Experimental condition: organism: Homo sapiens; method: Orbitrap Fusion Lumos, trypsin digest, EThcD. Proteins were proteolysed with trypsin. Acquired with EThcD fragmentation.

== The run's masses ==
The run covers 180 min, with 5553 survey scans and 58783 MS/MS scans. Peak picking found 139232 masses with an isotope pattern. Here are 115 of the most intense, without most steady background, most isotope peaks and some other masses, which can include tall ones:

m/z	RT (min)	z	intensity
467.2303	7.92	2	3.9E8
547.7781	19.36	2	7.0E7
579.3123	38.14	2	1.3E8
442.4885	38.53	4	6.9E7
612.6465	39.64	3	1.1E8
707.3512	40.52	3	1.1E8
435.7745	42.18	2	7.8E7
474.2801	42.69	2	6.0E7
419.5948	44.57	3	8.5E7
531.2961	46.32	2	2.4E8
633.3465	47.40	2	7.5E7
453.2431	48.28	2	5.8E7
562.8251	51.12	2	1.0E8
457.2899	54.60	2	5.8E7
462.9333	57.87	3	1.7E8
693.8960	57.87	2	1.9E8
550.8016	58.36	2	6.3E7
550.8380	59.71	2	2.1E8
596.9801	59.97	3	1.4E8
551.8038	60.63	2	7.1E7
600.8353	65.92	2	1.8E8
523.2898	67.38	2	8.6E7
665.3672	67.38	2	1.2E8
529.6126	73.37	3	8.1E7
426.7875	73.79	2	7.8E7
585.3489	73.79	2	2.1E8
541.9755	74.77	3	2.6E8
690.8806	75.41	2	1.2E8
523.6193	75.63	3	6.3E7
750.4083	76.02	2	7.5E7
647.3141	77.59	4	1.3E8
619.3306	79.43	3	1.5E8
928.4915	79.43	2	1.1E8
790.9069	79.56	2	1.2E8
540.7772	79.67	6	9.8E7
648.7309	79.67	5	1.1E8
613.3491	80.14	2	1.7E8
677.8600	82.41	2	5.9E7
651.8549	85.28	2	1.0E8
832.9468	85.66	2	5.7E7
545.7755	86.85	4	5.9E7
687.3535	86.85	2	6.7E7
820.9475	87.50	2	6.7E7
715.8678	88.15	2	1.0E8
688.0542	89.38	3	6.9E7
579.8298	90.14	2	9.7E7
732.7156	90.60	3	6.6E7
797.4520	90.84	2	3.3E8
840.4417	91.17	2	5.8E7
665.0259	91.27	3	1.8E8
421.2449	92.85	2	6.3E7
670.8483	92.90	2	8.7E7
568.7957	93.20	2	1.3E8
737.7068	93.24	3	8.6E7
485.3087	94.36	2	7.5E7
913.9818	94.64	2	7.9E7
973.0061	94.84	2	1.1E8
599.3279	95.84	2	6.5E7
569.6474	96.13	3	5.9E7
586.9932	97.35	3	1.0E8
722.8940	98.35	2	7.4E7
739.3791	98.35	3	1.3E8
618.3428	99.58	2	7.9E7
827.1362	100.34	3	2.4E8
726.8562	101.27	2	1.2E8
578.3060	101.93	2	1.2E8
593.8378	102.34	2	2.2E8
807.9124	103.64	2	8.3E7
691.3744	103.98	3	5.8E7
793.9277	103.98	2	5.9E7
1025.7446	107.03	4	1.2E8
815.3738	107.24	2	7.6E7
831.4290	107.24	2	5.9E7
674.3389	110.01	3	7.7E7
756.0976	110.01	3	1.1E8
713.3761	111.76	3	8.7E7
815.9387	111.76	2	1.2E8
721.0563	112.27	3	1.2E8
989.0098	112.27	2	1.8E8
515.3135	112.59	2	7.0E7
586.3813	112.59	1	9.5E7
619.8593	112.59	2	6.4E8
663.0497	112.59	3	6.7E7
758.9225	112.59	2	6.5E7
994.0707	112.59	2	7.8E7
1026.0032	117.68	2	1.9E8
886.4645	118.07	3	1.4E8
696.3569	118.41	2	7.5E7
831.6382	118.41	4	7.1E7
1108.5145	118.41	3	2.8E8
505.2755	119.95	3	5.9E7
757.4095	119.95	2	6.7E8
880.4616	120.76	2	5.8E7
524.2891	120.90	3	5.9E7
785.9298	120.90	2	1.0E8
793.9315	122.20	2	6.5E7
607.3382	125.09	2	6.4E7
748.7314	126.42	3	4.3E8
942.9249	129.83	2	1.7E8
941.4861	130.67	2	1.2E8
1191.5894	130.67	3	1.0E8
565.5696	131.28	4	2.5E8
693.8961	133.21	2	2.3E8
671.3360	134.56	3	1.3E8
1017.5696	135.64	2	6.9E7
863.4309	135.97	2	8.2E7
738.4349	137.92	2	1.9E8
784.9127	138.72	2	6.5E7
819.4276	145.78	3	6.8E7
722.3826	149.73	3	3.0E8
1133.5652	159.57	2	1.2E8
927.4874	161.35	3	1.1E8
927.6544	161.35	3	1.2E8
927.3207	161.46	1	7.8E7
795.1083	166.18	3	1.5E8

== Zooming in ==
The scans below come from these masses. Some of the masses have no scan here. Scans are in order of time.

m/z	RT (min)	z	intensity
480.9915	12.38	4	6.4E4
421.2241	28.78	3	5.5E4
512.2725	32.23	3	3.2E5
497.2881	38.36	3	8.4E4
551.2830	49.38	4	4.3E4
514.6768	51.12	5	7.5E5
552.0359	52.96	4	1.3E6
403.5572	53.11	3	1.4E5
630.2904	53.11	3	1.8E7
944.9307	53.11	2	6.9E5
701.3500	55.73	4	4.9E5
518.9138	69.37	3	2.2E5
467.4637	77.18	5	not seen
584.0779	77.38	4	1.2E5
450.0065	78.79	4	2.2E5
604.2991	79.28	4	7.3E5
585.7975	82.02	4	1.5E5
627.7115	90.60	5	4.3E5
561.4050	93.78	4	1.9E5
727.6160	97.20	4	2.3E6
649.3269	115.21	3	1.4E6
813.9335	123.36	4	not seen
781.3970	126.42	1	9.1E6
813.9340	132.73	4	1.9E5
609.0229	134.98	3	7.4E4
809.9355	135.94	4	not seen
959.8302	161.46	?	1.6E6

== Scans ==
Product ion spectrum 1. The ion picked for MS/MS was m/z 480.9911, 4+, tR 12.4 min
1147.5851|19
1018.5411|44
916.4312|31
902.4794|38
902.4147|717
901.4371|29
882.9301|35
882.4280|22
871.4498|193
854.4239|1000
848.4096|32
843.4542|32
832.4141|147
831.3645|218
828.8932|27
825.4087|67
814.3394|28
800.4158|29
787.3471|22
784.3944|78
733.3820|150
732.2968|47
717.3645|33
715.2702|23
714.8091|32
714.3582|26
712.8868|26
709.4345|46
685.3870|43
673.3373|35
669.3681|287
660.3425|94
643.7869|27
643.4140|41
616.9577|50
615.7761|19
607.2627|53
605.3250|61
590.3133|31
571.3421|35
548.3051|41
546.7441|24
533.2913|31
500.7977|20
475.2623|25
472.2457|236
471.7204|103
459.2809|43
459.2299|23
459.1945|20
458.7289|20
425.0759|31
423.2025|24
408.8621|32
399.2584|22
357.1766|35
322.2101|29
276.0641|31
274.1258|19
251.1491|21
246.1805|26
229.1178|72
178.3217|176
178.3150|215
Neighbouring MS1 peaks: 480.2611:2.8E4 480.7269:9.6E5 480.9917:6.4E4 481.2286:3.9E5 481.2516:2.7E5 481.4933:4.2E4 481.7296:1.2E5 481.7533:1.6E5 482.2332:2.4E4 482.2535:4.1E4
Peptide: HLLITGGHGDEHEVHNR
Match probability: 0.99
Next best: none
Matched peaks: 251.1491 -> b(2); 546.7441 -> y(9)++; 607.2627 -> z(10)++; 643.7869 -> y(11)++; 709.4345 -> c(7); 714.8091 -> z(13)++; 825.4087 -> c(15)++; 882.4280 -> c(16)++; 882.9301 -> c(16)++ isotope; 902.4147 -> y(7)-H2O; 1018.5411 -> c(10); 1147.5851 -> c(11)
Probably mixed in: C[Carbamidomethyl]DNPEVVK/2 at m/z 480.73, with 246.1805 -> y(2); 276.0641 -> b(2); 571.3421 -> y(5); 685.3870 -> y(6); 715.2702 -> b(6); 800.4158 -> y(7); 814.3394 -> b(7)

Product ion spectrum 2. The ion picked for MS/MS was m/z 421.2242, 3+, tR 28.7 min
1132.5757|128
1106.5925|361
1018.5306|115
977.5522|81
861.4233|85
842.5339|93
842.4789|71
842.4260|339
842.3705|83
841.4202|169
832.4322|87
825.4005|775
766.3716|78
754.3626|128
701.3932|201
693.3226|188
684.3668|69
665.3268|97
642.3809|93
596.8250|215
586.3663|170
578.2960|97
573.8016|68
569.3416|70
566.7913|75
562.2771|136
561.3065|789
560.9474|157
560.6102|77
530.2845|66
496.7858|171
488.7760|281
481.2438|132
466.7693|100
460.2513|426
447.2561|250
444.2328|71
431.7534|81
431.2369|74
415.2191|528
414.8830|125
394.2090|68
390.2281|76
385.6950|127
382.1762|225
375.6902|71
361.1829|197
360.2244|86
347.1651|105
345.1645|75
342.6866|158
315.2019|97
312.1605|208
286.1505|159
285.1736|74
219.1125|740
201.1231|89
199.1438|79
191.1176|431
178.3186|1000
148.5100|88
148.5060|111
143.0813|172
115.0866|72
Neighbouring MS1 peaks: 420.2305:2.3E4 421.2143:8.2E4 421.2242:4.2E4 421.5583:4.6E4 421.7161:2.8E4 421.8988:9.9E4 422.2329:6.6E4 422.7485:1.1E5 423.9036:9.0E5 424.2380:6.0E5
Peptide: VREALDMSVNK
Match probability: 0.99
Next best: none
Matched peaks: 285.1736 -> b(5)++; 342.6866 -> b(6)++; 347.1651 -> y(6)++; 360.2244 -> y(3); 415.2191 -> p-H2O+++; 431.2369 -> z(4); 447.2561 -> y(4); 562.2771 -> z(5); 566.7913 -> c(10)++; 569.3416 -> b(5); 578.2960 -> y(5); 586.3663 -> c(5); 684.3668 -> b(6); 693.3226 -> y(6); 701.3932 -> c(6); 832.4322 -> c(7); 861.4233 -> z(8); 1018.5306 -> c(9); 1132.5757 -> c(10)
Probably mixed in: AFYVEGR/2 at m/z 421.21, with 219.1125 -> b(2); 361.1829 -> y(3); 382.1762 -> b(3); 460.2513 -> y(4); 481.2438 -> b(4)

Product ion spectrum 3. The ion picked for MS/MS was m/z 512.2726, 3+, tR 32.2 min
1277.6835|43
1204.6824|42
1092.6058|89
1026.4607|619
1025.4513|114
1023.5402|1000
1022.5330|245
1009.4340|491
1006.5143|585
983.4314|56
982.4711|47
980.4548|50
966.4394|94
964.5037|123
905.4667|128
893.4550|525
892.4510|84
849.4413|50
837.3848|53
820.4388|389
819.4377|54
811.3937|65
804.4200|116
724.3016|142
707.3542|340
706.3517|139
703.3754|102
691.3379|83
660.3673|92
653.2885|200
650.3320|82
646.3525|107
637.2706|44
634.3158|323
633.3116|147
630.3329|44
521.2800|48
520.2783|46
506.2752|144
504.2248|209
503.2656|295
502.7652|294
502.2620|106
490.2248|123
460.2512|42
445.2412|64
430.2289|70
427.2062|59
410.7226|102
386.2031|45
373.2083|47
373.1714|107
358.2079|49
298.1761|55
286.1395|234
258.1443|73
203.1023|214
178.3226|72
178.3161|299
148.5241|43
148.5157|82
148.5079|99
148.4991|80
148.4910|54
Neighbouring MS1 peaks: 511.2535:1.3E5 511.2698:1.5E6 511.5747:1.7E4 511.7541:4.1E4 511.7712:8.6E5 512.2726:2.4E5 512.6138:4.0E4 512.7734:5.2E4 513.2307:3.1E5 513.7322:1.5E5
Peptide: EGQQVSFVATRGQK
Match probability: 0.80
Next best: none
Matched peaks: 258.1443 -> y(2)-NH3; 445.2412 -> y(8)-NH3++; 506.2752 -> p-H2O+++; 660.3673 -> y(6); 703.3754 -> y(13)++; 892.4510 -> c(8); 1092.6058 -> y(10); 1277.6835 -> c(12)

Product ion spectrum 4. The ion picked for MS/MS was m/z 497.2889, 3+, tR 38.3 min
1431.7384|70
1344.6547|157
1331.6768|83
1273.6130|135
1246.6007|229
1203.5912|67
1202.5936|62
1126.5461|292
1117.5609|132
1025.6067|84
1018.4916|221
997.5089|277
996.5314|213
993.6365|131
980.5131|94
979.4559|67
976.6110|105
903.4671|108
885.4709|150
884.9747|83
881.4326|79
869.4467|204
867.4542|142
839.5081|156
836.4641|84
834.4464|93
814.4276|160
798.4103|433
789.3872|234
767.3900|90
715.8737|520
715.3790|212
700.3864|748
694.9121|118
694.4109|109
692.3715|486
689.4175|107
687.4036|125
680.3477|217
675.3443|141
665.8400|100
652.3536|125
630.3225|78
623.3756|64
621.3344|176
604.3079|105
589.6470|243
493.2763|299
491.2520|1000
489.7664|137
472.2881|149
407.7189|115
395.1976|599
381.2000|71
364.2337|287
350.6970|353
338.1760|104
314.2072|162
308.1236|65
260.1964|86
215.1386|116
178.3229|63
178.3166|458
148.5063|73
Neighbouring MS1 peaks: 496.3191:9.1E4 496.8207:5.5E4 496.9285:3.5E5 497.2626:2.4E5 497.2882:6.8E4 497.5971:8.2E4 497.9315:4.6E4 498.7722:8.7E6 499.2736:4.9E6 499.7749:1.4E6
Peptide: no reliable match
Some peaks fit a peptide that may have been co-isolated: KAFEQANPDVEIK/3 at m/z 496.93, with 260.1964 -> y(2); 604.3079 -> b(5); 675.3443 -> b(6); 700.3864 -> y(6); 789.3872 -> b(7); 814.4276 -> y(7); 885.4709 -> y(8)

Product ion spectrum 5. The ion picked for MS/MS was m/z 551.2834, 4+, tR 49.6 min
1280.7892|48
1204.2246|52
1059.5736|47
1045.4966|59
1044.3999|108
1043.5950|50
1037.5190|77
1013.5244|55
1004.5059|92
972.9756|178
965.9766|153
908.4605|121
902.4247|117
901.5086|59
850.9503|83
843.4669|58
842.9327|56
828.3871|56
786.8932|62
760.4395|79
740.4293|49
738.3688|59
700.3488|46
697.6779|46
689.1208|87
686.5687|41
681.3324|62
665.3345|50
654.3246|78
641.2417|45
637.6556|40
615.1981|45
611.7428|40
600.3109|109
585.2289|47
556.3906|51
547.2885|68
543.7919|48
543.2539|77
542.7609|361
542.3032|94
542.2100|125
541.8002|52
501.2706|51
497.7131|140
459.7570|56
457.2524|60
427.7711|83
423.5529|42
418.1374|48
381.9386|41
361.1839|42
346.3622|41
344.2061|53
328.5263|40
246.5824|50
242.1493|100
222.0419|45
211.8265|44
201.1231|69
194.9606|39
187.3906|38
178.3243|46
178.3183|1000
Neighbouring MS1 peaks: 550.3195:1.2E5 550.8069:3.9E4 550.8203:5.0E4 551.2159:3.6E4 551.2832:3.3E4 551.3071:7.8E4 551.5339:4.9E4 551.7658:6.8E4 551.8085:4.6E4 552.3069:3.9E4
Peptide: LQEMLKDENNQLKVDDAAK
Match probability: 0.90
Next best: none
Matched peaks: 201.1231 -> y(2)-NH3; 242.1493 -> b(2); 600.3109 -> z(11)++; 654.3246 -> y(17)+++; 760.4395 -> c(6); 842.9327 -> z(15)++; 843.4669 -> z(8); 850.9503 -> y(15)++; 908.4605 -> c(15)++; 965.9766 -> c(16)++; 972.9756 -> z(17)++; 1004.5059 -> c(8)

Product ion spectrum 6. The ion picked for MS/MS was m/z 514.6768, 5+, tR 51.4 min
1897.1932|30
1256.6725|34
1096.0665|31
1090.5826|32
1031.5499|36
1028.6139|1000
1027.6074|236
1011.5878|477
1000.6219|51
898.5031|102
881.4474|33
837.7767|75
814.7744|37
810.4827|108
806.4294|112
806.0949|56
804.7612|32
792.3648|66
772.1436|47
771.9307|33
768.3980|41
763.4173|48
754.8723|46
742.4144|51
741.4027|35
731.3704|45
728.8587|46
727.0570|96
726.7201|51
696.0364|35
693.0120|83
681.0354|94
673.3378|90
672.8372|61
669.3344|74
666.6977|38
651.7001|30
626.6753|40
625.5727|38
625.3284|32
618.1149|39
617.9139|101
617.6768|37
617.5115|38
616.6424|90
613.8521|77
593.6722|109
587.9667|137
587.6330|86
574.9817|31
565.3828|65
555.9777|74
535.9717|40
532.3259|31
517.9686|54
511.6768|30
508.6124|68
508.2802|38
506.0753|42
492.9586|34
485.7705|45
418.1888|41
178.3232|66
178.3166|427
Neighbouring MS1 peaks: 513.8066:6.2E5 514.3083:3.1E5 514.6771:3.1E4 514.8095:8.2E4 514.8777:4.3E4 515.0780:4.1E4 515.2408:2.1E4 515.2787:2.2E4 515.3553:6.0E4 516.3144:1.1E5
Peptide: HIIIATGSRPYRPADIDFHHPR
Match probability: 0.50
Next best: none
Matched peaks: 532.3259 -> c(10)++; 555.9777 -> c(15)+++; 565.3828 -> c(5); 587.6330 -> z(14)+++; 587.9667 -> z(14)+++ isotope; 593.6722 -> c(16)+++; 613.8521 -> c(11)++; 616.6424 -> z(15)+++; 669.3344 -> z(17)+++; 672.8372 -> z(11)++; 673.3378 -> z(11)++ isotope; 681.0354 -> c(18)+++; 693.0120 -> z(18)+++; 726.7201 -> c(19)+++; 727.0570 -> c(19)+++ isotope; 768.3980 -> z(20)+++; 792.3648 -> z(6); 804.7612 -> c(21)+++; 806.0949 -> z(21)+++; 806.4294 -> z(21)+++ isotope; 810.4827 -> c(8)

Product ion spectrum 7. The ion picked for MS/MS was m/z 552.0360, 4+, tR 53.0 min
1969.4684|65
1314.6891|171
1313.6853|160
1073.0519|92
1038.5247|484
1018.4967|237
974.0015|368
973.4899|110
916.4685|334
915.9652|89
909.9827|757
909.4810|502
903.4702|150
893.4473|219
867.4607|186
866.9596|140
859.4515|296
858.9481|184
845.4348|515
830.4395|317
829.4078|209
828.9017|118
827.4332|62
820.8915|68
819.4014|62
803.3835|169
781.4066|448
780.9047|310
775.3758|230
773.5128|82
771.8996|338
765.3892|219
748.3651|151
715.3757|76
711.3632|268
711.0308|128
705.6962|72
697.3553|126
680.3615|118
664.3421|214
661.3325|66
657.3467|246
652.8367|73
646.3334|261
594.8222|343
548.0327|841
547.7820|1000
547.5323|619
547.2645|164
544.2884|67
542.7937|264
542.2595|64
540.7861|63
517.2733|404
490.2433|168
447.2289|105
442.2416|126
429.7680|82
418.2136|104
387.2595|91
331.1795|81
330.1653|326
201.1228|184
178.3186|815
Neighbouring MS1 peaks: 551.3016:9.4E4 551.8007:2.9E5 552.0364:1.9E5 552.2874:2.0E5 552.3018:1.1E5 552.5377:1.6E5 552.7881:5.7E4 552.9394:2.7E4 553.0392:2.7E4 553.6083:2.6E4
Peptide: QMVNGVEKDVPVQTFKEEK
Match probability: 0.99
Next best: none
Matched peaks: 331.1795 -> a(3); 447.2289 -> z(7)++; 490.2433 -> c(4); 517.2733 -> z(4); 542.2595 -> b(10)-NH3++; 544.2884 -> y(9)-H2O++; 547.2645 -> c(5); 547.5323 -> p-H2O++++; 547.7820 -> p-NH3++++; 548.0327 -> p-NH3++++ isotope; 594.8222 -> z(10)++; 646.3334 -> c(6); 657.3467 -> c(12)++; 664.3421 -> z(5); 680.3615 -> y(5); 765.3892 -> z(6); 771.8996 -> c(14)++; 775.3758 -> c(7); 780.9047 -> z(13)++; 781.4066 -> y(6); 830.4395 -> z(14)++; 845.4348 -> c(15)++; 858.9481 -> z(15)++; 859.4515 -> z(15)++ isotope; 866.9596 -> y(15)++; 867.4607 -> y(15)++ isotope; 893.4473 -> z(7); 903.4702 -> c(8); 915.9652 -> z(16)++; 974.0015 -> c(17)++; 1018.4967 -> c(9); 1038.5247 -> c(18)++; 1313.6853 -> c(12); 1314.6891 -> c(12) isotope

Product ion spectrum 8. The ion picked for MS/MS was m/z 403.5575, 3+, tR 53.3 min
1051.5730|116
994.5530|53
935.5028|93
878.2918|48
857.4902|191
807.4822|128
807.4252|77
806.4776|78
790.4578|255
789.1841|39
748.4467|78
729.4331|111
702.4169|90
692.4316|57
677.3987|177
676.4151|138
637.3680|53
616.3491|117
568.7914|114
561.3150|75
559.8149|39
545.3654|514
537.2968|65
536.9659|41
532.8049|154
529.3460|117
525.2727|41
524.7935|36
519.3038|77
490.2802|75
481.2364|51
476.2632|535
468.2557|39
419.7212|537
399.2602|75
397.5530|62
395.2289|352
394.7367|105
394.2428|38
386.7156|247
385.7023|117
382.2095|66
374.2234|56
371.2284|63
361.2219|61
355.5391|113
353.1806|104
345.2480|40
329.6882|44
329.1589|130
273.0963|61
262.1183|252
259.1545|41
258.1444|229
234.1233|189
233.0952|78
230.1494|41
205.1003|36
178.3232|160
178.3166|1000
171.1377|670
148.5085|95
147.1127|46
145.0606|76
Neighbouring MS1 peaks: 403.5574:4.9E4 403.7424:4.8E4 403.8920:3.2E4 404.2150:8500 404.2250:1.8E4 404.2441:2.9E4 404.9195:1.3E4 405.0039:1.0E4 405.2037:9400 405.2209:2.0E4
Peptide: SGILPMLQHGR
Match probability: 0.99
Next best: none
Matched peaks: 145.0606 -> b(2); 230.1494 -> a(3); 258.1444 -> b(3); 353.1806 -> z(3); 355.5391 -> y(9)+++; 371.2284 -> b(4); 397.5530 -> p-H2O+++; 419.7212 -> y(7)++; 468.2557 -> z(8)++; 476.2632 -> y(8)++; 481.2364 -> z(4); 524.7935 -> z(9)++; 532.8049 -> y(9)++; 561.3150 -> y(10)++; 616.3491 -> c(6); 729.4331 -> c(7); 857.4902 -> c(8); 935.5028 -> z(8); 994.5530 -> c(9); 1051.5730 -> c(10)

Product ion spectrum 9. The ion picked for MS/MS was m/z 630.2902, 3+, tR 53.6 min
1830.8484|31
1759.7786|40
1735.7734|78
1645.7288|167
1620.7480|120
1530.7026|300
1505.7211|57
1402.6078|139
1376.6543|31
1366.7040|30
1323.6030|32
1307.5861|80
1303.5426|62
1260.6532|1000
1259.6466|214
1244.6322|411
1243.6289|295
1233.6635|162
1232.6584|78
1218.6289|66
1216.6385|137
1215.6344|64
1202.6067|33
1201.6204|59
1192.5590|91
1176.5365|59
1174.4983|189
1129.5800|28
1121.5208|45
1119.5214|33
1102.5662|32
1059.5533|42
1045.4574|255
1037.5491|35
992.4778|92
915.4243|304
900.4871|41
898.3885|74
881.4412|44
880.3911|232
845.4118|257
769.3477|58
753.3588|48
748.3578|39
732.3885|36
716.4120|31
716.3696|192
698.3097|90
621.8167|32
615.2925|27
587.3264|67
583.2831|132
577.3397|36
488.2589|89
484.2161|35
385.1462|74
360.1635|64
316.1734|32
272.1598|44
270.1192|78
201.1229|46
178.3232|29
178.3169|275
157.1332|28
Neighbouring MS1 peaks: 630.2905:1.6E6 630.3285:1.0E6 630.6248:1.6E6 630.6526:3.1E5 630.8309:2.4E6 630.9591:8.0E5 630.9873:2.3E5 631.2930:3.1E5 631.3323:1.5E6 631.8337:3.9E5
Peptide: HDDVVDAEFEEVKDNK
Match probability: 0.99
Next best: none
Matched peaks: 270.1192 -> c(2); 360.1635 -> z(3); 385.1462 -> c(3); 484.2161 -> c(4); 488.2589 -> z(4); 583.2831 -> c(5); 587.3264 -> z(5); 698.3097 -> c(6); 716.3696 -> z(6); 732.3885 -> y(6); 753.3588 -> z(13)++; 769.3477 -> c(7); 845.4118 -> z(7); 880.3911 -> c(15)++; 898.3885 -> c(8); 992.4778 -> z(8); 1045.4574 -> c(9); 1119.5214 -> y(9)-H2O; 1121.5208 -> z(9); 1174.4983 -> c(10); 1192.5590 -> z(10); 1303.5426 -> c(11); 1307.5861 -> z(11); 1323.6030 -> y(11); 1402.6078 -> c(12); 1505.7211 -> z(13); 1530.7026 -> c(13); 1620.7480 -> z(14); 1645.7288 -> c(14); 1735.7734 -> z(15); 1759.7786 -> c(15)

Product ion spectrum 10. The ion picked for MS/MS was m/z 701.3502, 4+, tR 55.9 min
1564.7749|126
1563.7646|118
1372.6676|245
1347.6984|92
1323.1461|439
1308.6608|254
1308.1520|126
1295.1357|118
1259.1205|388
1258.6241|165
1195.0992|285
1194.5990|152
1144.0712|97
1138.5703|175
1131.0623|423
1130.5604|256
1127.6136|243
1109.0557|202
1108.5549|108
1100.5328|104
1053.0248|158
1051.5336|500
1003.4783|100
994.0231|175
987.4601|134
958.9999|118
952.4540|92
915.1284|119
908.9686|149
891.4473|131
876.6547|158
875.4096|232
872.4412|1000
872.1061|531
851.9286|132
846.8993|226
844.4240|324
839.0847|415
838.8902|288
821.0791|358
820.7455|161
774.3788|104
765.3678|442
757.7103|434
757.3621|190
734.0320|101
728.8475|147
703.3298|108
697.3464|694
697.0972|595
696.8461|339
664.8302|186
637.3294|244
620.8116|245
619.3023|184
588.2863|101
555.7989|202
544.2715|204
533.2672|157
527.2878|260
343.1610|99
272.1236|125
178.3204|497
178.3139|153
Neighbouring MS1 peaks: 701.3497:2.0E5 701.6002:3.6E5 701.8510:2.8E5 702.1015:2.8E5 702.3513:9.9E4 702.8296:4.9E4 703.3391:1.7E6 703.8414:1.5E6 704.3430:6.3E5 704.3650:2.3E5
Peptide: DGVAPSRVTAVGYGESRPVADNATEAGR
Match probability: 0.99
Next best: none
Matched peaks: 272.1236 -> b(3); 343.1610 -> b(4); 527.2878 -> b(11)++; 533.2672 -> y(5); 544.2715 -> c(6); 555.7989 -> b(12)++; 588.2863 -> z(6); 620.8116 -> z(12)++; 637.3294 -> b(13)++; 696.8461 -> p-H2O++++; 697.0972 -> p-NH3++++; 697.3464 -> p-NH3++++ isotope; 728.8475 -> z(14)++; 757.3621 -> z(15)++; 765.3678 -> y(15)++; 820.7455 -> y(24)+++; 821.0791 -> y(24)+++ isotope; 838.8902 -> z(16)++; 839.0847 -> z(25)+++; 844.4240 -> y(25)+++; 846.8993 -> y(16)++; 851.9286 -> b(17)++; 872.1061 -> z(26)+++; 872.4412 -> z(26)+++ isotope; 875.4096 -> y(17)++; 891.4473 -> b(18)-H2O++; 908.9686 -> c(18)++; 952.4540 -> z(19)++; 987.4601 -> z(10); 994.0231 -> c(20)++; 1003.4783 -> y(10); 1051.5336 -> c(21)++; 1100.5328 -> y(11); 1108.5549 -> c(22)++; 1109.0557 -> c(22)++ isotope; 1127.6136 -> c(12); 1130.5604 -> z(22)++; 1131.0623 -> z(22)++ isotope; 1138.5703 -> y(22)++; 1144.0712 -> c(23)++; 1194.5990 -> c(24)++; 1195.0992 -> c(24)++ isotope; 1259.1205 -> c(25)++; 1323.1461 -> c(27)++; 1347.6984 -> c(14); 1563.7646 -> c(16); 1564.7749 -> c(16) isotope

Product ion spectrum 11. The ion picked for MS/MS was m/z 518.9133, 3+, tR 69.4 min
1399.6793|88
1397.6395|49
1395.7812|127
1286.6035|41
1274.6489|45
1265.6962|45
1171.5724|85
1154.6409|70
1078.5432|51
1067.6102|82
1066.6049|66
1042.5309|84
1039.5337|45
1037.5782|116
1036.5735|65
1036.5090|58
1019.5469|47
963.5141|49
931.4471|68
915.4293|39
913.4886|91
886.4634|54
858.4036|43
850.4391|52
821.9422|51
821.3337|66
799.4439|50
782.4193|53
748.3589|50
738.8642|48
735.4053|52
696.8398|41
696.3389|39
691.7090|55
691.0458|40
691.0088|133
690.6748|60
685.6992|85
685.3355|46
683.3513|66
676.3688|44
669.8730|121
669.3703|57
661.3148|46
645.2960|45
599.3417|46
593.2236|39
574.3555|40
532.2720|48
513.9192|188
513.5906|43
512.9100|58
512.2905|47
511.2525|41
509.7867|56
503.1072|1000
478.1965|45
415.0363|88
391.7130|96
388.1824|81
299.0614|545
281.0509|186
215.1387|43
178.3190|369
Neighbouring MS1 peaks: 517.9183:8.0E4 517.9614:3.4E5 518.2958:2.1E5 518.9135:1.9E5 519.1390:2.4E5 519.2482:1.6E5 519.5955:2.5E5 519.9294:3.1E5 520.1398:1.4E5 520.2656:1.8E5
Peptide: M[Oxidation]SPEDLDKWYVR
Match probability: 0.90
Next best: none
Matched peaks: 478.1965 -> c(4); 512.9100 -> p-H2O+++; 593.2236 -> c(5); 696.3389 -> z(11)++; 696.8398 -> z(11)++ isotope; 735.4053 -> z(5); 821.3337 -> c(7); 850.4391 -> z(6); 963.5141 -> z(7); 1078.5432 -> z(8); 1397.6395 -> c(11)

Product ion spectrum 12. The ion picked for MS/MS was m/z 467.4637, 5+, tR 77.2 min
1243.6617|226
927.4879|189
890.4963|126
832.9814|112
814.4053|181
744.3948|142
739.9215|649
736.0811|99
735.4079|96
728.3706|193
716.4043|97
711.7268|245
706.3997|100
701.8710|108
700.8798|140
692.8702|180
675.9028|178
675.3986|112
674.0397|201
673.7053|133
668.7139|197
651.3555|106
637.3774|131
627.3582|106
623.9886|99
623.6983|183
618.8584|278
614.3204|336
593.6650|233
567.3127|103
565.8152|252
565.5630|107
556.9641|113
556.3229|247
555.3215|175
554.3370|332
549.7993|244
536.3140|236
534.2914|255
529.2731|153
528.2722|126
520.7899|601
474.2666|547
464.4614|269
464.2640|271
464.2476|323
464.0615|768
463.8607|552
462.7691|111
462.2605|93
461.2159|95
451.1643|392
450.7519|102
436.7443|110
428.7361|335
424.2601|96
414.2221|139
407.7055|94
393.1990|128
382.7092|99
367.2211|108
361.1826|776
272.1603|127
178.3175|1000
Peptide: QAVAHLIPFIELEKGDKPEAK
Match probability: 0.99
Next best: none
Matched peaks: 367.2211 -> b(7)++; 424.2601 -> c(8)++; 428.7361 -> z(8)++; 436.7443 -> y(8)++; 463.8607 -> p-H2O^5; 464.0615 -> p-NH3^5; 464.2640 -> p-NH3^5 isotope; 464.4614 -> p-NH3^5 2nd isotope; 534.2914 -> y(14)+++; 536.3140 -> c(14)+++; 549.7993 -> z(10)++; 554.3370 -> c(10)++; 555.3215 -> c(15)+++; 556.3229 -> z(5); 593.6650 -> c(16)+++; 614.3204 -> z(11)++; 618.8584 -> c(11)++; 637.3774 -> c(6); 668.7139 -> c(18)+++; 673.7053 -> z(18)+++; 674.0397 -> z(18)+++ isotope; 675.3986 -> c(12)++; 675.9028 -> c(12)++ isotope; 711.7268 -> c(19)+++; 716.4043 -> b(7)-NH3; 728.3706 -> z(7); 735.4079 -> c(20)+++; 739.9215 -> c(13)++; 744.3948 -> y(7); 1243.6617 -> y(11)

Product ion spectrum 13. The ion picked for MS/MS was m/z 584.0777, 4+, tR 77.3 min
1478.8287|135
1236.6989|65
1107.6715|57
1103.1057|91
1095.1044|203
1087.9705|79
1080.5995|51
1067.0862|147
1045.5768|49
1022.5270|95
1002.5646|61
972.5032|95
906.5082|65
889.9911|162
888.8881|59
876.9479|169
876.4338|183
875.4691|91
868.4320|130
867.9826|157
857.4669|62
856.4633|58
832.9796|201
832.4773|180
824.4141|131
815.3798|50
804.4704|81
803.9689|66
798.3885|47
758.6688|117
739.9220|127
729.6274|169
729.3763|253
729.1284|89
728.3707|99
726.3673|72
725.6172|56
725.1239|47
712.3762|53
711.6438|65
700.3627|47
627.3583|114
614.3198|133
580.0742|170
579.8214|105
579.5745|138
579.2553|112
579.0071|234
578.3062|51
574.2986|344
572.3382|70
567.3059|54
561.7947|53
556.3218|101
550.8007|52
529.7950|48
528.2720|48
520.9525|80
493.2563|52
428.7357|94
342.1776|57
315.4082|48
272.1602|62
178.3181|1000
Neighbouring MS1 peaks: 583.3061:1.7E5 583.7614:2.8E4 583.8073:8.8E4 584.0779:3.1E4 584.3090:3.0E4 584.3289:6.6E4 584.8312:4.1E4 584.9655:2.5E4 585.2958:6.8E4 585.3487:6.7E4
The same neutral mass as scan 12, in a different charge state and at about the same time. Shared peaks include that scan's c(13)++, z(5), z(7), z(8)++ and z(11)++.
Peptide: QAVAHLIPFIELEKGDKPEAK
Match probability: 0.99
Next best: none
Matched peaks: 428.7357 -> z(8)++; 493.2563 -> z(9)++; 556.3218 -> z(5); 572.3382 -> y(5); 579.5745 -> p-H2O++++; 579.8214 -> p-NH3++++; 580.0742 -> p-NH3++++ isotope; 614.3198 -> z(11)++; 728.3707 -> z(7); 729.3763 -> z(7)+H; 739.9220 -> c(13)++; 803.9689 -> c(14)++; 804.4704 -> c(14)++ isotope; 832.4773 -> c(15)++; 832.9796 -> c(15)++ isotope; 856.4633 -> z(8); 857.4669 -> y(15)++; 889.9911 -> c(16)++; 1002.5646 -> c(18)++; 1067.0862 -> c(19)++; 1095.1044 -> z(20)++; 1103.1057 -> y(20)++; 1107.6715 -> c(10); 1236.6989 -> c(11); 1478.8287 -> c(13)

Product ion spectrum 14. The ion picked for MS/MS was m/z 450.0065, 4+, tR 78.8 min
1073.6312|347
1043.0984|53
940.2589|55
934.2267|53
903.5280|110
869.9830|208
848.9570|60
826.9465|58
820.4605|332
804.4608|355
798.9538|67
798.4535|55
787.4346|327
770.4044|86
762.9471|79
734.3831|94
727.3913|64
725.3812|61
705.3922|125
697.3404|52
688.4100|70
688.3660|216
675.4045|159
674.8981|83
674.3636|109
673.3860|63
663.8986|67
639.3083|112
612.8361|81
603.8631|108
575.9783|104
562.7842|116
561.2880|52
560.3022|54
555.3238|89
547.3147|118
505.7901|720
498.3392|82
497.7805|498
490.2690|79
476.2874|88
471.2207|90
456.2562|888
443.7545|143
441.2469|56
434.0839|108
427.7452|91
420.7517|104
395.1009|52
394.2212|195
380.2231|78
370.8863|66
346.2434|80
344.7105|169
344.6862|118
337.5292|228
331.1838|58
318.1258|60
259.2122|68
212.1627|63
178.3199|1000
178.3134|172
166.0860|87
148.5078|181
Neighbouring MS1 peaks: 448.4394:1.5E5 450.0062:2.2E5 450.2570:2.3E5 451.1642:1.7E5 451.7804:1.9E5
Peptide: KLSFPDVVGLRPTPDR
Match probability: 0.99
Next best: none
Matched peaks: 259.2122 -> c(2); 337.5292 -> y(9)+++; 344.6862 -> b(6)++; 346.2434 -> c(3); 394.2212 -> b(7)++; 427.7452 -> y(7)++; 441.2469 -> y(12)+++; 443.7545 -> b(8)++; 456.2562 -> y(8)++; 471.2207 -> y(4)-NH3; 476.2874 -> b(4); 490.2690 -> y(13)+++; 497.7805 -> z(9)++; 505.7901 -> y(9)++; 547.3147 -> z(10)++; 555.3238 -> y(10)++; 612.8361 -> y(11)++; 663.8986 -> c(12)++; 688.3660 -> b(6); 705.3922 -> c(6); 725.3812 -> z(6); 762.9471 -> c(14)++; 770.4044 -> z(14)++; 787.4346 -> b(7); 804.4608 -> c(7); 820.4605 -> c(15)++; 826.9465 -> z(15)++; 903.5280 -> c(8); 1073.6312 -> c(10)

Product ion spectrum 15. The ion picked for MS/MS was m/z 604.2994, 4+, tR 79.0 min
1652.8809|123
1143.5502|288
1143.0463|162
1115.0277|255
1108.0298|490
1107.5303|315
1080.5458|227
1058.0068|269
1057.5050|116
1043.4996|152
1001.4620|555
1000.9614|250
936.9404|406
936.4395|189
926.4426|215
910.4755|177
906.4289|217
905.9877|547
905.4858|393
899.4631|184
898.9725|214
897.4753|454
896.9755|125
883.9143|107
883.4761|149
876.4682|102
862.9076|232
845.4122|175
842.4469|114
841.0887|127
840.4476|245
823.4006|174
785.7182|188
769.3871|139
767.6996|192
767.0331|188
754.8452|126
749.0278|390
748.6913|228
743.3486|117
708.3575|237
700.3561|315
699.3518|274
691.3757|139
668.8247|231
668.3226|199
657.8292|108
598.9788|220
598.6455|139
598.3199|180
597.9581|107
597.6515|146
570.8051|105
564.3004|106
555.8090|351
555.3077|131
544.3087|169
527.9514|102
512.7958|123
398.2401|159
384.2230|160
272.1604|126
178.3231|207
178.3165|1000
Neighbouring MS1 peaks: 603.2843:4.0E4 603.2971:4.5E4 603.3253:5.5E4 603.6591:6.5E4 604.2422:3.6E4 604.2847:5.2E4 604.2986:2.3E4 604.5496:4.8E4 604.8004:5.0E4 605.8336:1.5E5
Peptide: VANLEFNQFHPTC[Carbamidomethyl]LYHPQAK
Match probability: 0.99
Next best: none
Matched peaks: 398.2401 -> b(4); 544.3087 -> c(5); 564.3004 -> z(5); 657.8292 -> c(11)++; 668.3226 -> z(11)++; 668.8247 -> z(11)++ isotope; 691.3757 -> c(6); 708.3575 -> c(12)++; 743.3486 -> z(18)+++; 748.6913 -> y(18)+++; 749.0278 -> y(18)+++ isotope; 767.0331 -> z(19)+++; 840.4476 -> z(7); 862.9076 -> z(14)++; 926.4426 -> c(15)++; 936.4395 -> z(15)++; 936.9404 -> z(15)++ isotope; 1000.9614 -> z(16)++; 1001.4620 -> z(16)++ isotope; 1043.4996 -> c(17)++; 1057.5050 -> z(17)++; 1058.0068 -> z(17)++ isotope; 1080.5458 -> c(9); 1107.5303 -> c(18)++; 1108.0298 -> c(18)++ isotope; 1143.0463 -> c(19)++; 1143.5502 -> c(19)++ isotope

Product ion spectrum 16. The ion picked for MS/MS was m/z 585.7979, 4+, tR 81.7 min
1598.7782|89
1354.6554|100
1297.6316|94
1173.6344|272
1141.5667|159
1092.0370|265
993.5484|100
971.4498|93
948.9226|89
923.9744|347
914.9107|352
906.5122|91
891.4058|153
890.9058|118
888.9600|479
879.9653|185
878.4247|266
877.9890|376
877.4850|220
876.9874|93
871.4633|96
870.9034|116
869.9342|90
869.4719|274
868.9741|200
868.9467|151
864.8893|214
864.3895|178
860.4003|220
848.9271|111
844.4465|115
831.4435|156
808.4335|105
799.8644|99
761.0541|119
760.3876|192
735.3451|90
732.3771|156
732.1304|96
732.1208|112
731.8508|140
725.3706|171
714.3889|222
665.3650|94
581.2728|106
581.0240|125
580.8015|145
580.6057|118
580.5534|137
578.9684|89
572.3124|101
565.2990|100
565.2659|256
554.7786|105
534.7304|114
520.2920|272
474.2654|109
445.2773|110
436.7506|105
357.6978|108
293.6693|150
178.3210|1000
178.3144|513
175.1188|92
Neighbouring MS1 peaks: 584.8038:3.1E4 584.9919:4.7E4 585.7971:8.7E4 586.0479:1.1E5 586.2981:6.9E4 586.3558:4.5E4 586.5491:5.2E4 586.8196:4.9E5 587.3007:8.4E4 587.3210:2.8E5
Peptide: HIHC[Carbamidomethyl]DVLYLDADEETLLKR
Match probability: 0.99
Next best: none
Matched peaks: 175.1188 -> y(1); 436.7506 -> z(7)++; 565.2659 -> c(4); 725.3706 -> z(12)++; 735.3451 -> c(12)++; 799.8644 -> c(13)++; 831.4435 -> z(14)++; 864.3895 -> c(14)++; 864.8893 -> c(14)++ isotope; 888.9600 -> z(15)++; 914.9107 -> c(15)++; 971.4498 -> c(16)++; 1092.0370 -> c(18)++; 1354.6554 -> c(11)

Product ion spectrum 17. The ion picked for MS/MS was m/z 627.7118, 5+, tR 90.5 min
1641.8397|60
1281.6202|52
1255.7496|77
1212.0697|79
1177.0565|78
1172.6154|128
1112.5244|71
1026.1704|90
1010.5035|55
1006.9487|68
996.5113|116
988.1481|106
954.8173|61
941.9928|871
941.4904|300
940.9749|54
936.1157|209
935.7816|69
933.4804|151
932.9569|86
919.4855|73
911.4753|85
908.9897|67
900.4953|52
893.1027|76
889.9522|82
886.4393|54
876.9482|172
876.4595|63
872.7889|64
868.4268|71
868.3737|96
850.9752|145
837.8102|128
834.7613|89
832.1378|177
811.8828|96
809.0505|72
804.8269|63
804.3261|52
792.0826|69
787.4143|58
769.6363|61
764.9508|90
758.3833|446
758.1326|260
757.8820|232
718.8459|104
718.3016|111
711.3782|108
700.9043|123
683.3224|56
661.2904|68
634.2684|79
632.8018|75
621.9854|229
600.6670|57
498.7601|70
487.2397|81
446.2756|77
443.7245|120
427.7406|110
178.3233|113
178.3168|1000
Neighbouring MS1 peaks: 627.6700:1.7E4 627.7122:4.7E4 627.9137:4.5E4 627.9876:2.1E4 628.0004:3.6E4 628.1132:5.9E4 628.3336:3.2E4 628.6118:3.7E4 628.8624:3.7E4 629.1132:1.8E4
Peptide: C[Carbamidomethyl]PMDIEWAKDGDDGKLYIVQARPETVK
Match probability: 0.90
Next best: none
Matched peaks: 634.2684 -> c(5); 700.9043 -> z(12)++; 711.3782 -> y(19)+++; 718.3016 -> c(12)++; 764.9508 -> z(13)++; 804.3261 -> c(14)++; 804.8269 -> c(14)++ isotope; 834.7613 -> z(22)+++; 850.9752 -> z(15)++; 868.3737 -> c(15)++; 935.7816 -> c(24)+++; 936.1157 -> c(24)+++ isotope; 1112.5244 -> c(19)++; 1212.0697 -> c(21)++

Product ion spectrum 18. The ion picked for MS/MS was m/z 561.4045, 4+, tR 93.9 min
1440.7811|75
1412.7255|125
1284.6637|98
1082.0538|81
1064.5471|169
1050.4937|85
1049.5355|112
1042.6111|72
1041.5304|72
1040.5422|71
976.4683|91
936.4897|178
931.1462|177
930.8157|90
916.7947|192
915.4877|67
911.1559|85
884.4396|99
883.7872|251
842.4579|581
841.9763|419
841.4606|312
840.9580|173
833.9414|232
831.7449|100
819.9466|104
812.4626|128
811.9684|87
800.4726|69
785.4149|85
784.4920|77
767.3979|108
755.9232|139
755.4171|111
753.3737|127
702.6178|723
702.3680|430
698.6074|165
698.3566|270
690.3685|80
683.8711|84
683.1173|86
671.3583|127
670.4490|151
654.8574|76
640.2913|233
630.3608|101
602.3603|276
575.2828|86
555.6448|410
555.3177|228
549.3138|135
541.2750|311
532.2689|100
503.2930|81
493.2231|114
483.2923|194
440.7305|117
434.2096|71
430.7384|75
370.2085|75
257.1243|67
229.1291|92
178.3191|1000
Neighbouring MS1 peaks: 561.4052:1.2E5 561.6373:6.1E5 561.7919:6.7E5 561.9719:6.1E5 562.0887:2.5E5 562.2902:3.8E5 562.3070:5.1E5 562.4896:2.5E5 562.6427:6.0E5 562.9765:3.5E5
Peptide: unassigned

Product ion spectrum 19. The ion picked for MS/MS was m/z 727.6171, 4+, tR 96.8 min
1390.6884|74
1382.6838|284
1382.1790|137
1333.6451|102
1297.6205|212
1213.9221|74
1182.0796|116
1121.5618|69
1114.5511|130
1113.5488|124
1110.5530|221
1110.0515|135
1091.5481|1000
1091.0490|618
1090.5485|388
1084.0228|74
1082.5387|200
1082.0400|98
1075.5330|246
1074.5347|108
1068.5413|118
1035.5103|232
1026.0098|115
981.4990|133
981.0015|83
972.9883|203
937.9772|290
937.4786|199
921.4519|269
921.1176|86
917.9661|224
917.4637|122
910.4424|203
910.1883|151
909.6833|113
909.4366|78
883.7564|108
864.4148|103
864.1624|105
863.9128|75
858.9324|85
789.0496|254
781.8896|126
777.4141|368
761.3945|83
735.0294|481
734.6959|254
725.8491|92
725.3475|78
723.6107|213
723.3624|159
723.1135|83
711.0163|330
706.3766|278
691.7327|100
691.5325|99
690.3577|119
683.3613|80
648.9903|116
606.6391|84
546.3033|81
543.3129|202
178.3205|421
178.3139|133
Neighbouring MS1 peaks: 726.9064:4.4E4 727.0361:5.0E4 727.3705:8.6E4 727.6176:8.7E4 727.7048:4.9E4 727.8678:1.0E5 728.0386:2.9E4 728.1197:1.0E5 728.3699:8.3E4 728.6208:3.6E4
Peptide: QFPVGHGSHATPSEIAVTQWAYPDAIK
Match probability: 0.99
Next best: none
Matched peaks: 543.3129 -> y(5); 546.3033 -> c(5); 648.9903 -> b(19)+++; 683.3613 -> c(6); 690.3577 -> z(6); 706.3766 -> y(6); 711.0163 -> b(20)+++; 723.1135 -> p-H2O++++; 723.3624 -> b(7); 725.3475 -> c(14)++; 725.8491 -> c(14)++ isotope; 734.6959 -> b(21)+++; 735.0294 -> b(21)+++ isotope; 761.3945 -> z(7); 777.4141 -> y(7); 781.8896 -> c(15)++; 789.0496 -> b(22)+++; 917.4637 -> c(18)++; 917.9661 -> c(18)++ isotope; 921.1176 -> b(26)+++; 921.4519 -> b(26)+++ isotope; 937.4786 -> z(17)++; 937.9772 -> z(17)++ isotope; 972.9883 -> b(19)++; 981.0015 -> y(18)++; 981.4990 -> c(19)++; 1035.5103 -> c(10); 1074.5347 -> c(20)++; 1075.5330 -> z(9); 1091.5481 -> y(9); 1110.0515 -> c(21)++; 1110.5530 -> c(21)++ isotope; 1113.5488 -> z(21)++; 1121.5618 -> y(21)++; 1182.0796 -> z(22)++; 1297.6205 -> c(24)++; 1382.1790 -> z(26)++; 1382.6838 -> z(26)++ isotope

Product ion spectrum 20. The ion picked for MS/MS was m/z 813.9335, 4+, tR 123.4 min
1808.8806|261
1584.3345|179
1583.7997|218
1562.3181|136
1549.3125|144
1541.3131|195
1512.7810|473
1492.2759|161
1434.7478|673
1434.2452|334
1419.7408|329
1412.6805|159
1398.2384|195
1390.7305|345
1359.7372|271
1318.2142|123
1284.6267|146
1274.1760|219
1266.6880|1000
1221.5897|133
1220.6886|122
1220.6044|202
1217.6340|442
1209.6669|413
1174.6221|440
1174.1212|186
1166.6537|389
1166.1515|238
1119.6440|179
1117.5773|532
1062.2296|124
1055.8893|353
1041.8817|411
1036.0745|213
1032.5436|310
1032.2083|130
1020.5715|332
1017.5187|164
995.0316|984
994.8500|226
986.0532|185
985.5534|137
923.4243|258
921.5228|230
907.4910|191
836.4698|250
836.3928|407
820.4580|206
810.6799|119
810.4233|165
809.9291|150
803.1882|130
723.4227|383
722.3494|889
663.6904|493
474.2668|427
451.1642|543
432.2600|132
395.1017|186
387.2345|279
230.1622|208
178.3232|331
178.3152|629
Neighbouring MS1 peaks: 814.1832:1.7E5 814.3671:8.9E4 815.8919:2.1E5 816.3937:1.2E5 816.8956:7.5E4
Peptide: AALNSM[Oxidation]TNSFITQLGEPKPTVLSLHPGWVK
Match probability: 0.99
Next best: none
Matched peaks: 230.1622 -> z(2); 387.2345 -> c(4); 432.2600 -> y(3); 474.2668 -> c(5); 722.3494 -> c(7); 723.4227 -> z(13)++; 820.4580 -> z(7); 836.3928 -> c(8); 836.4698 -> y(7); 907.4910 -> z(8); 921.5228 -> z(17)++; 923.4243 -> c(9); 985.5534 -> z(18)++; 986.0532 -> z(18)++ isotope; 1017.5187 -> c(19)++; 1020.5715 -> z(9); 1032.2083 -> z(28)+++; 1032.5436 -> z(28)+++ isotope; 1036.0745 -> z(19)++; 1041.8817 -> c(29)+++; 1055.8893 -> z(29)+++; 1117.5773 -> c(21)++; 1119.6440 -> z(10); 1166.1515 -> z(21)++; 1166.6537 -> z(21)++ isotope; 1174.1212 -> c(22)++; 1174.6221 -> c(22)++ isotope; 1209.6669 -> z(22)++; 1217.6340 -> c(23)++; 1220.6886 -> z(11); 1266.6880 -> z(23)++; 1274.1760 -> c(24)++; 1284.6267 -> c(12); 1390.7305 -> z(25)++; 1412.6805 -> c(13); 1419.7408 -> c(27)++; 1434.2452 -> z(26)++; 1434.7478 -> z(26)++ isotope; 1512.7810 -> c(28)++; 1562.3181 -> c(29)++; 1808.8806 -> c(17)

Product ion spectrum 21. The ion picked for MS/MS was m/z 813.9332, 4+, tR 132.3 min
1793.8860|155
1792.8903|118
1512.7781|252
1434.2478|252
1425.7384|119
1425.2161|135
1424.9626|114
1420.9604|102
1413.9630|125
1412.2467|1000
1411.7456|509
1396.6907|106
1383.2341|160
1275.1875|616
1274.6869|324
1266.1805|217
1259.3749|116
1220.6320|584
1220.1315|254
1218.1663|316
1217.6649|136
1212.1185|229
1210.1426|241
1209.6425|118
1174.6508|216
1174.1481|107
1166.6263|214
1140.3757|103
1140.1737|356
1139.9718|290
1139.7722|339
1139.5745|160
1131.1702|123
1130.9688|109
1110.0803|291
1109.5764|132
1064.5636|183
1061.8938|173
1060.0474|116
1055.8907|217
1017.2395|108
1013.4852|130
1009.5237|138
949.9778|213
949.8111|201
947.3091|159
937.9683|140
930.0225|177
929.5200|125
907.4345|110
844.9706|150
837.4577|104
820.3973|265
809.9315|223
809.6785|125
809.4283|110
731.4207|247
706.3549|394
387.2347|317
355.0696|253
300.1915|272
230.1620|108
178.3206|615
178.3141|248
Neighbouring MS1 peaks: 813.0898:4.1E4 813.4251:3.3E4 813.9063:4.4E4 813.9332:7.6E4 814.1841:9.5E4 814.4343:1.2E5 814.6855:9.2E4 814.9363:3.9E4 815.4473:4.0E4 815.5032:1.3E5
The same precursor as scan 20, but 9 min later. A modification may sit on another residue here, which would move the fragments between the two sites. Shared peaks include that scan's c(4), c(28)++, z(2), z(26)++ and z(29)+++.
Peptide: AALNSMTNSFITQLGEPKPTVLSLHPGW[Oxidation]VK
Match probability: 0.95
Next best: none
Matched peaks: 230.1620 -> z(2); 300.1915 -> internal-VLS; 387.2347 -> c(4); 706.3549 -> c(7); 731.4207 -> z(13)++; 809.4283 -> p-H2O++++; 809.6785 -> p-NH3++++; 809.9315 -> p-NH3++++ isotope; 820.3973 -> c(8); 837.4577 -> z(7)+H; 907.4345 -> c(9); 929.5200 -> z(17)++; 930.0225 -> z(17)++ isotope; 1009.5237 -> c(19)++; 1055.8907 -> z(29)+++; 1060.0474 -> c(20)++; 1109.5764 -> c(21)++; 1110.0803 -> c(21)++ isotope; 1174.1481 -> z(21)++; 1174.6508 -> z(21)++ isotope; 1209.6425 -> c(23)++; 1210.1426 -> c(23)++ isotope; 1217.6649 -> z(22)++; 1218.1663 -> z(22)++ isotope; 1266.1805 -> c(24)++; 1274.6869 -> z(23)++; 1275.1875 -> z(23)++ isotope; 1383.2341 -> c(26)++; 1396.6907 -> c(13); 1411.7456 -> c(27)++; 1412.2467 -> c(27)++ isotope; 1434.2478 -> z(26)++; 1512.7781 -> c(28)++; 1792.8903 -> c(17); 1793.8860 -> c(17) isotope

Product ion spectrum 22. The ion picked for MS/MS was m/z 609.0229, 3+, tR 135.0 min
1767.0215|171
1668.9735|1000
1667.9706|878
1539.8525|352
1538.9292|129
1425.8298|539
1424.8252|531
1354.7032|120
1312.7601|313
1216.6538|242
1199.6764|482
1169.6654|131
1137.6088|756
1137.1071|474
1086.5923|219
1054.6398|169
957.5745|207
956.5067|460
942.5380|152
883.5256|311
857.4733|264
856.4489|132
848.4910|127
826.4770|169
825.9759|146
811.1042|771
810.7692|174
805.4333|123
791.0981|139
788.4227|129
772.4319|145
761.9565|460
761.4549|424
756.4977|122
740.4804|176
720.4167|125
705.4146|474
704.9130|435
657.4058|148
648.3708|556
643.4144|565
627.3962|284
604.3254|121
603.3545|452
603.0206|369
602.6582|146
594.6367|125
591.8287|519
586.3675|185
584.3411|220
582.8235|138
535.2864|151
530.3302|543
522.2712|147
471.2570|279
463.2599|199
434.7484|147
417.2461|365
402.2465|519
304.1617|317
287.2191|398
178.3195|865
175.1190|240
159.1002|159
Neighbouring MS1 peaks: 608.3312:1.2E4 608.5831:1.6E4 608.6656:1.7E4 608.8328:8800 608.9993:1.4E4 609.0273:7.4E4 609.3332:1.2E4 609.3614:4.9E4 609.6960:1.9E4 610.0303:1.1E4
Peptide: LRDAIADLGGSLLLLER
Match probability: 0.99
Next best: none
Matched peaks: 159.1002 -> z(1); 175.1190 -> y(1); 287.2191 -> c(2); 304.1617 -> y(2); 402.2465 -> c(3); 417.2461 -> y(3); 434.7484 -> b(8)++; 463.2599 -> b(9)++; 530.3302 -> y(4); 535.2864 -> b(11)++; 582.8235 -> b(12)-H2O++; 584.3411 -> y(11)-H2O++; 586.3675 -> c(5); 591.8287 -> b(12)++; 603.0206 -> p-H2O+++; 603.3545 -> p-NH3+++; 627.3962 -> z(5); 643.4144 -> y(5); 648.3708 -> b(13)++; 657.4058 -> c(6); 704.9130 -> b(14)++; 705.4146 -> b(14)++ isotope; 740.4804 -> z(6); 756.4977 -> y(6); 761.4549 -> b(15)++; 761.9565 -> b(15)++ isotope; 772.4319 -> c(7); 825.9759 -> b(16)++; 826.4770 -> b(16)++ isotope; 883.5256 -> y(8)-NH3; 942.5380 -> c(9); 957.5745 -> y(9); 1054.6398 -> z(10); 1086.5923 -> c(11); 1169.6654 -> z(11); 1199.6764 -> c(12); 1312.7601 -> c(13); 1424.8252 -> z(14); 1425.8298 -> z(14)+H; 1538.9292 -> c(15); 1539.8525 -> z(15); 1667.9706 -> c(16); 1668.9735 -> c(16) isotope

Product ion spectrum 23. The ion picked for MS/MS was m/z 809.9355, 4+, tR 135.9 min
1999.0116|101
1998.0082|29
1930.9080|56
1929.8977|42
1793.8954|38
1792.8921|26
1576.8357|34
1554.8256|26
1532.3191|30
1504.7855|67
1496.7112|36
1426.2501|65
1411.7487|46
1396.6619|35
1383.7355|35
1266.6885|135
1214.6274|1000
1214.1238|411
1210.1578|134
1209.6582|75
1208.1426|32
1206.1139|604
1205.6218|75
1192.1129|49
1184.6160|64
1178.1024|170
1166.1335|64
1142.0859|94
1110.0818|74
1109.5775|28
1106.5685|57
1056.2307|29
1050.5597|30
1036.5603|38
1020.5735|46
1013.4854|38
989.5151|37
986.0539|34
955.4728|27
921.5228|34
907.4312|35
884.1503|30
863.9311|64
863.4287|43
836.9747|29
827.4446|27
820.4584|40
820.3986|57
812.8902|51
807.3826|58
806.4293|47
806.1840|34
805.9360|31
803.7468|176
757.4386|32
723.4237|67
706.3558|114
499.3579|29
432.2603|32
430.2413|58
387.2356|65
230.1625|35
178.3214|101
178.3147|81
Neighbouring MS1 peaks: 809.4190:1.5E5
Relative to scan 21, this peptide measures about 15.99 Da lighter. The peaks in common include scan 21's c(4), c(7), c(8), c(9), c(17), c(21)++, c(27)++ and z(2). Shifted by that mass, divided by the ion's charge: scan 21's c(28)++ to 1504.7855, z(13)++ to 723.4237, z(17)++ to 921.5228, z(23)++ to 1266.6885, z(26)++ to 1426.2501.
Peptide: AALNSMTNSFITQLGEPKPTVLSLHPGWVK
Match probability: 0.90
Next best: none
Matched peaks: 230.1625 -> z(2); 387.2356 -> c(4); 432.2603 -> y(3); 706.3558 -> c(7); 723.4237 -> z(13)++; 820.3986 -> c(8); 820.4584 -> z(7); 907.4312 -> c(9); 921.5228 -> z(17)++; 1020.5735 -> z(9); 1050.5597 -> z(29)+++; 1109.5775 -> c(21)++; 1166.1335 -> c(22)++; 1192.1129 -> b(23)-H2O++; 1266.6885 -> z(23)++; 1411.7487 -> c(27)++; 1426.2501 -> z(26)++; 1504.7855 -> c(28)++; 1792.8921 -> c(17); 1793.8954 -> c(17) isotope

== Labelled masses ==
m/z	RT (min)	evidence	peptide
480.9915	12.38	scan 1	HLLITGGHGDEHEVHNR
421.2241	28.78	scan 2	VREALDMSVNK
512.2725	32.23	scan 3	EGQQVSFVATRGQK (uncertain)
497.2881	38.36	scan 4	unknown
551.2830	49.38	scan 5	LQEMLKDENNQLKVDDAAK
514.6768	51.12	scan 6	HIIIATGSRPYRPADIDFHHPR (uncertain)
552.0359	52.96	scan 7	QMVNGVEKDVPVQTFKEEK
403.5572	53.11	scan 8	SGILPMLQHGR
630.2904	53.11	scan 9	HDDVVDAEFEEVKDNK
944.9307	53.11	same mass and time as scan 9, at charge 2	HDDVVDAEFEEVKDNK
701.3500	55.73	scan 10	DGVAPSRVTAVGYGESRPVADNATEAGR
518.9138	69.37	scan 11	M[Oxidation]SPEDLDKWYVR
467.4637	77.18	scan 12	QAVAHLIPFIELEKGDKPEAK
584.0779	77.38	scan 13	QAVAHLIPFIELEKGDKPEAK
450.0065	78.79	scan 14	KLSFPDVVGLRPTPDR
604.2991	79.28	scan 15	VANLEFNQFHPTC[Carbamidomethyl]LYHPQAK
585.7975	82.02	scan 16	HIHC[Carbamidomethyl]DVLYLDADEETLLKR
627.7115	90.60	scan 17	C[Carbamidomethyl]PMDIEWAKDGDDGKLYIVQARPETVK
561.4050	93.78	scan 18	unknown
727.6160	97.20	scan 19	QFPVGHGSHATPSEIAVTQWAYPDAIK
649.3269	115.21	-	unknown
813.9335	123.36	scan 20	AALNSM[Oxidation]TNSFITQLGEPKPTVLSLHPGWVK
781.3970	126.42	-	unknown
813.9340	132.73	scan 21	AALNSMTNSFITQLGEPKPTVLSLHPGW[Oxidation]VK
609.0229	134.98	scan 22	LRDAIADLGGSLLLLER
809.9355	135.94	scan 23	AALNSMTNSFITQLGEPKPTVLSLHPGWVK
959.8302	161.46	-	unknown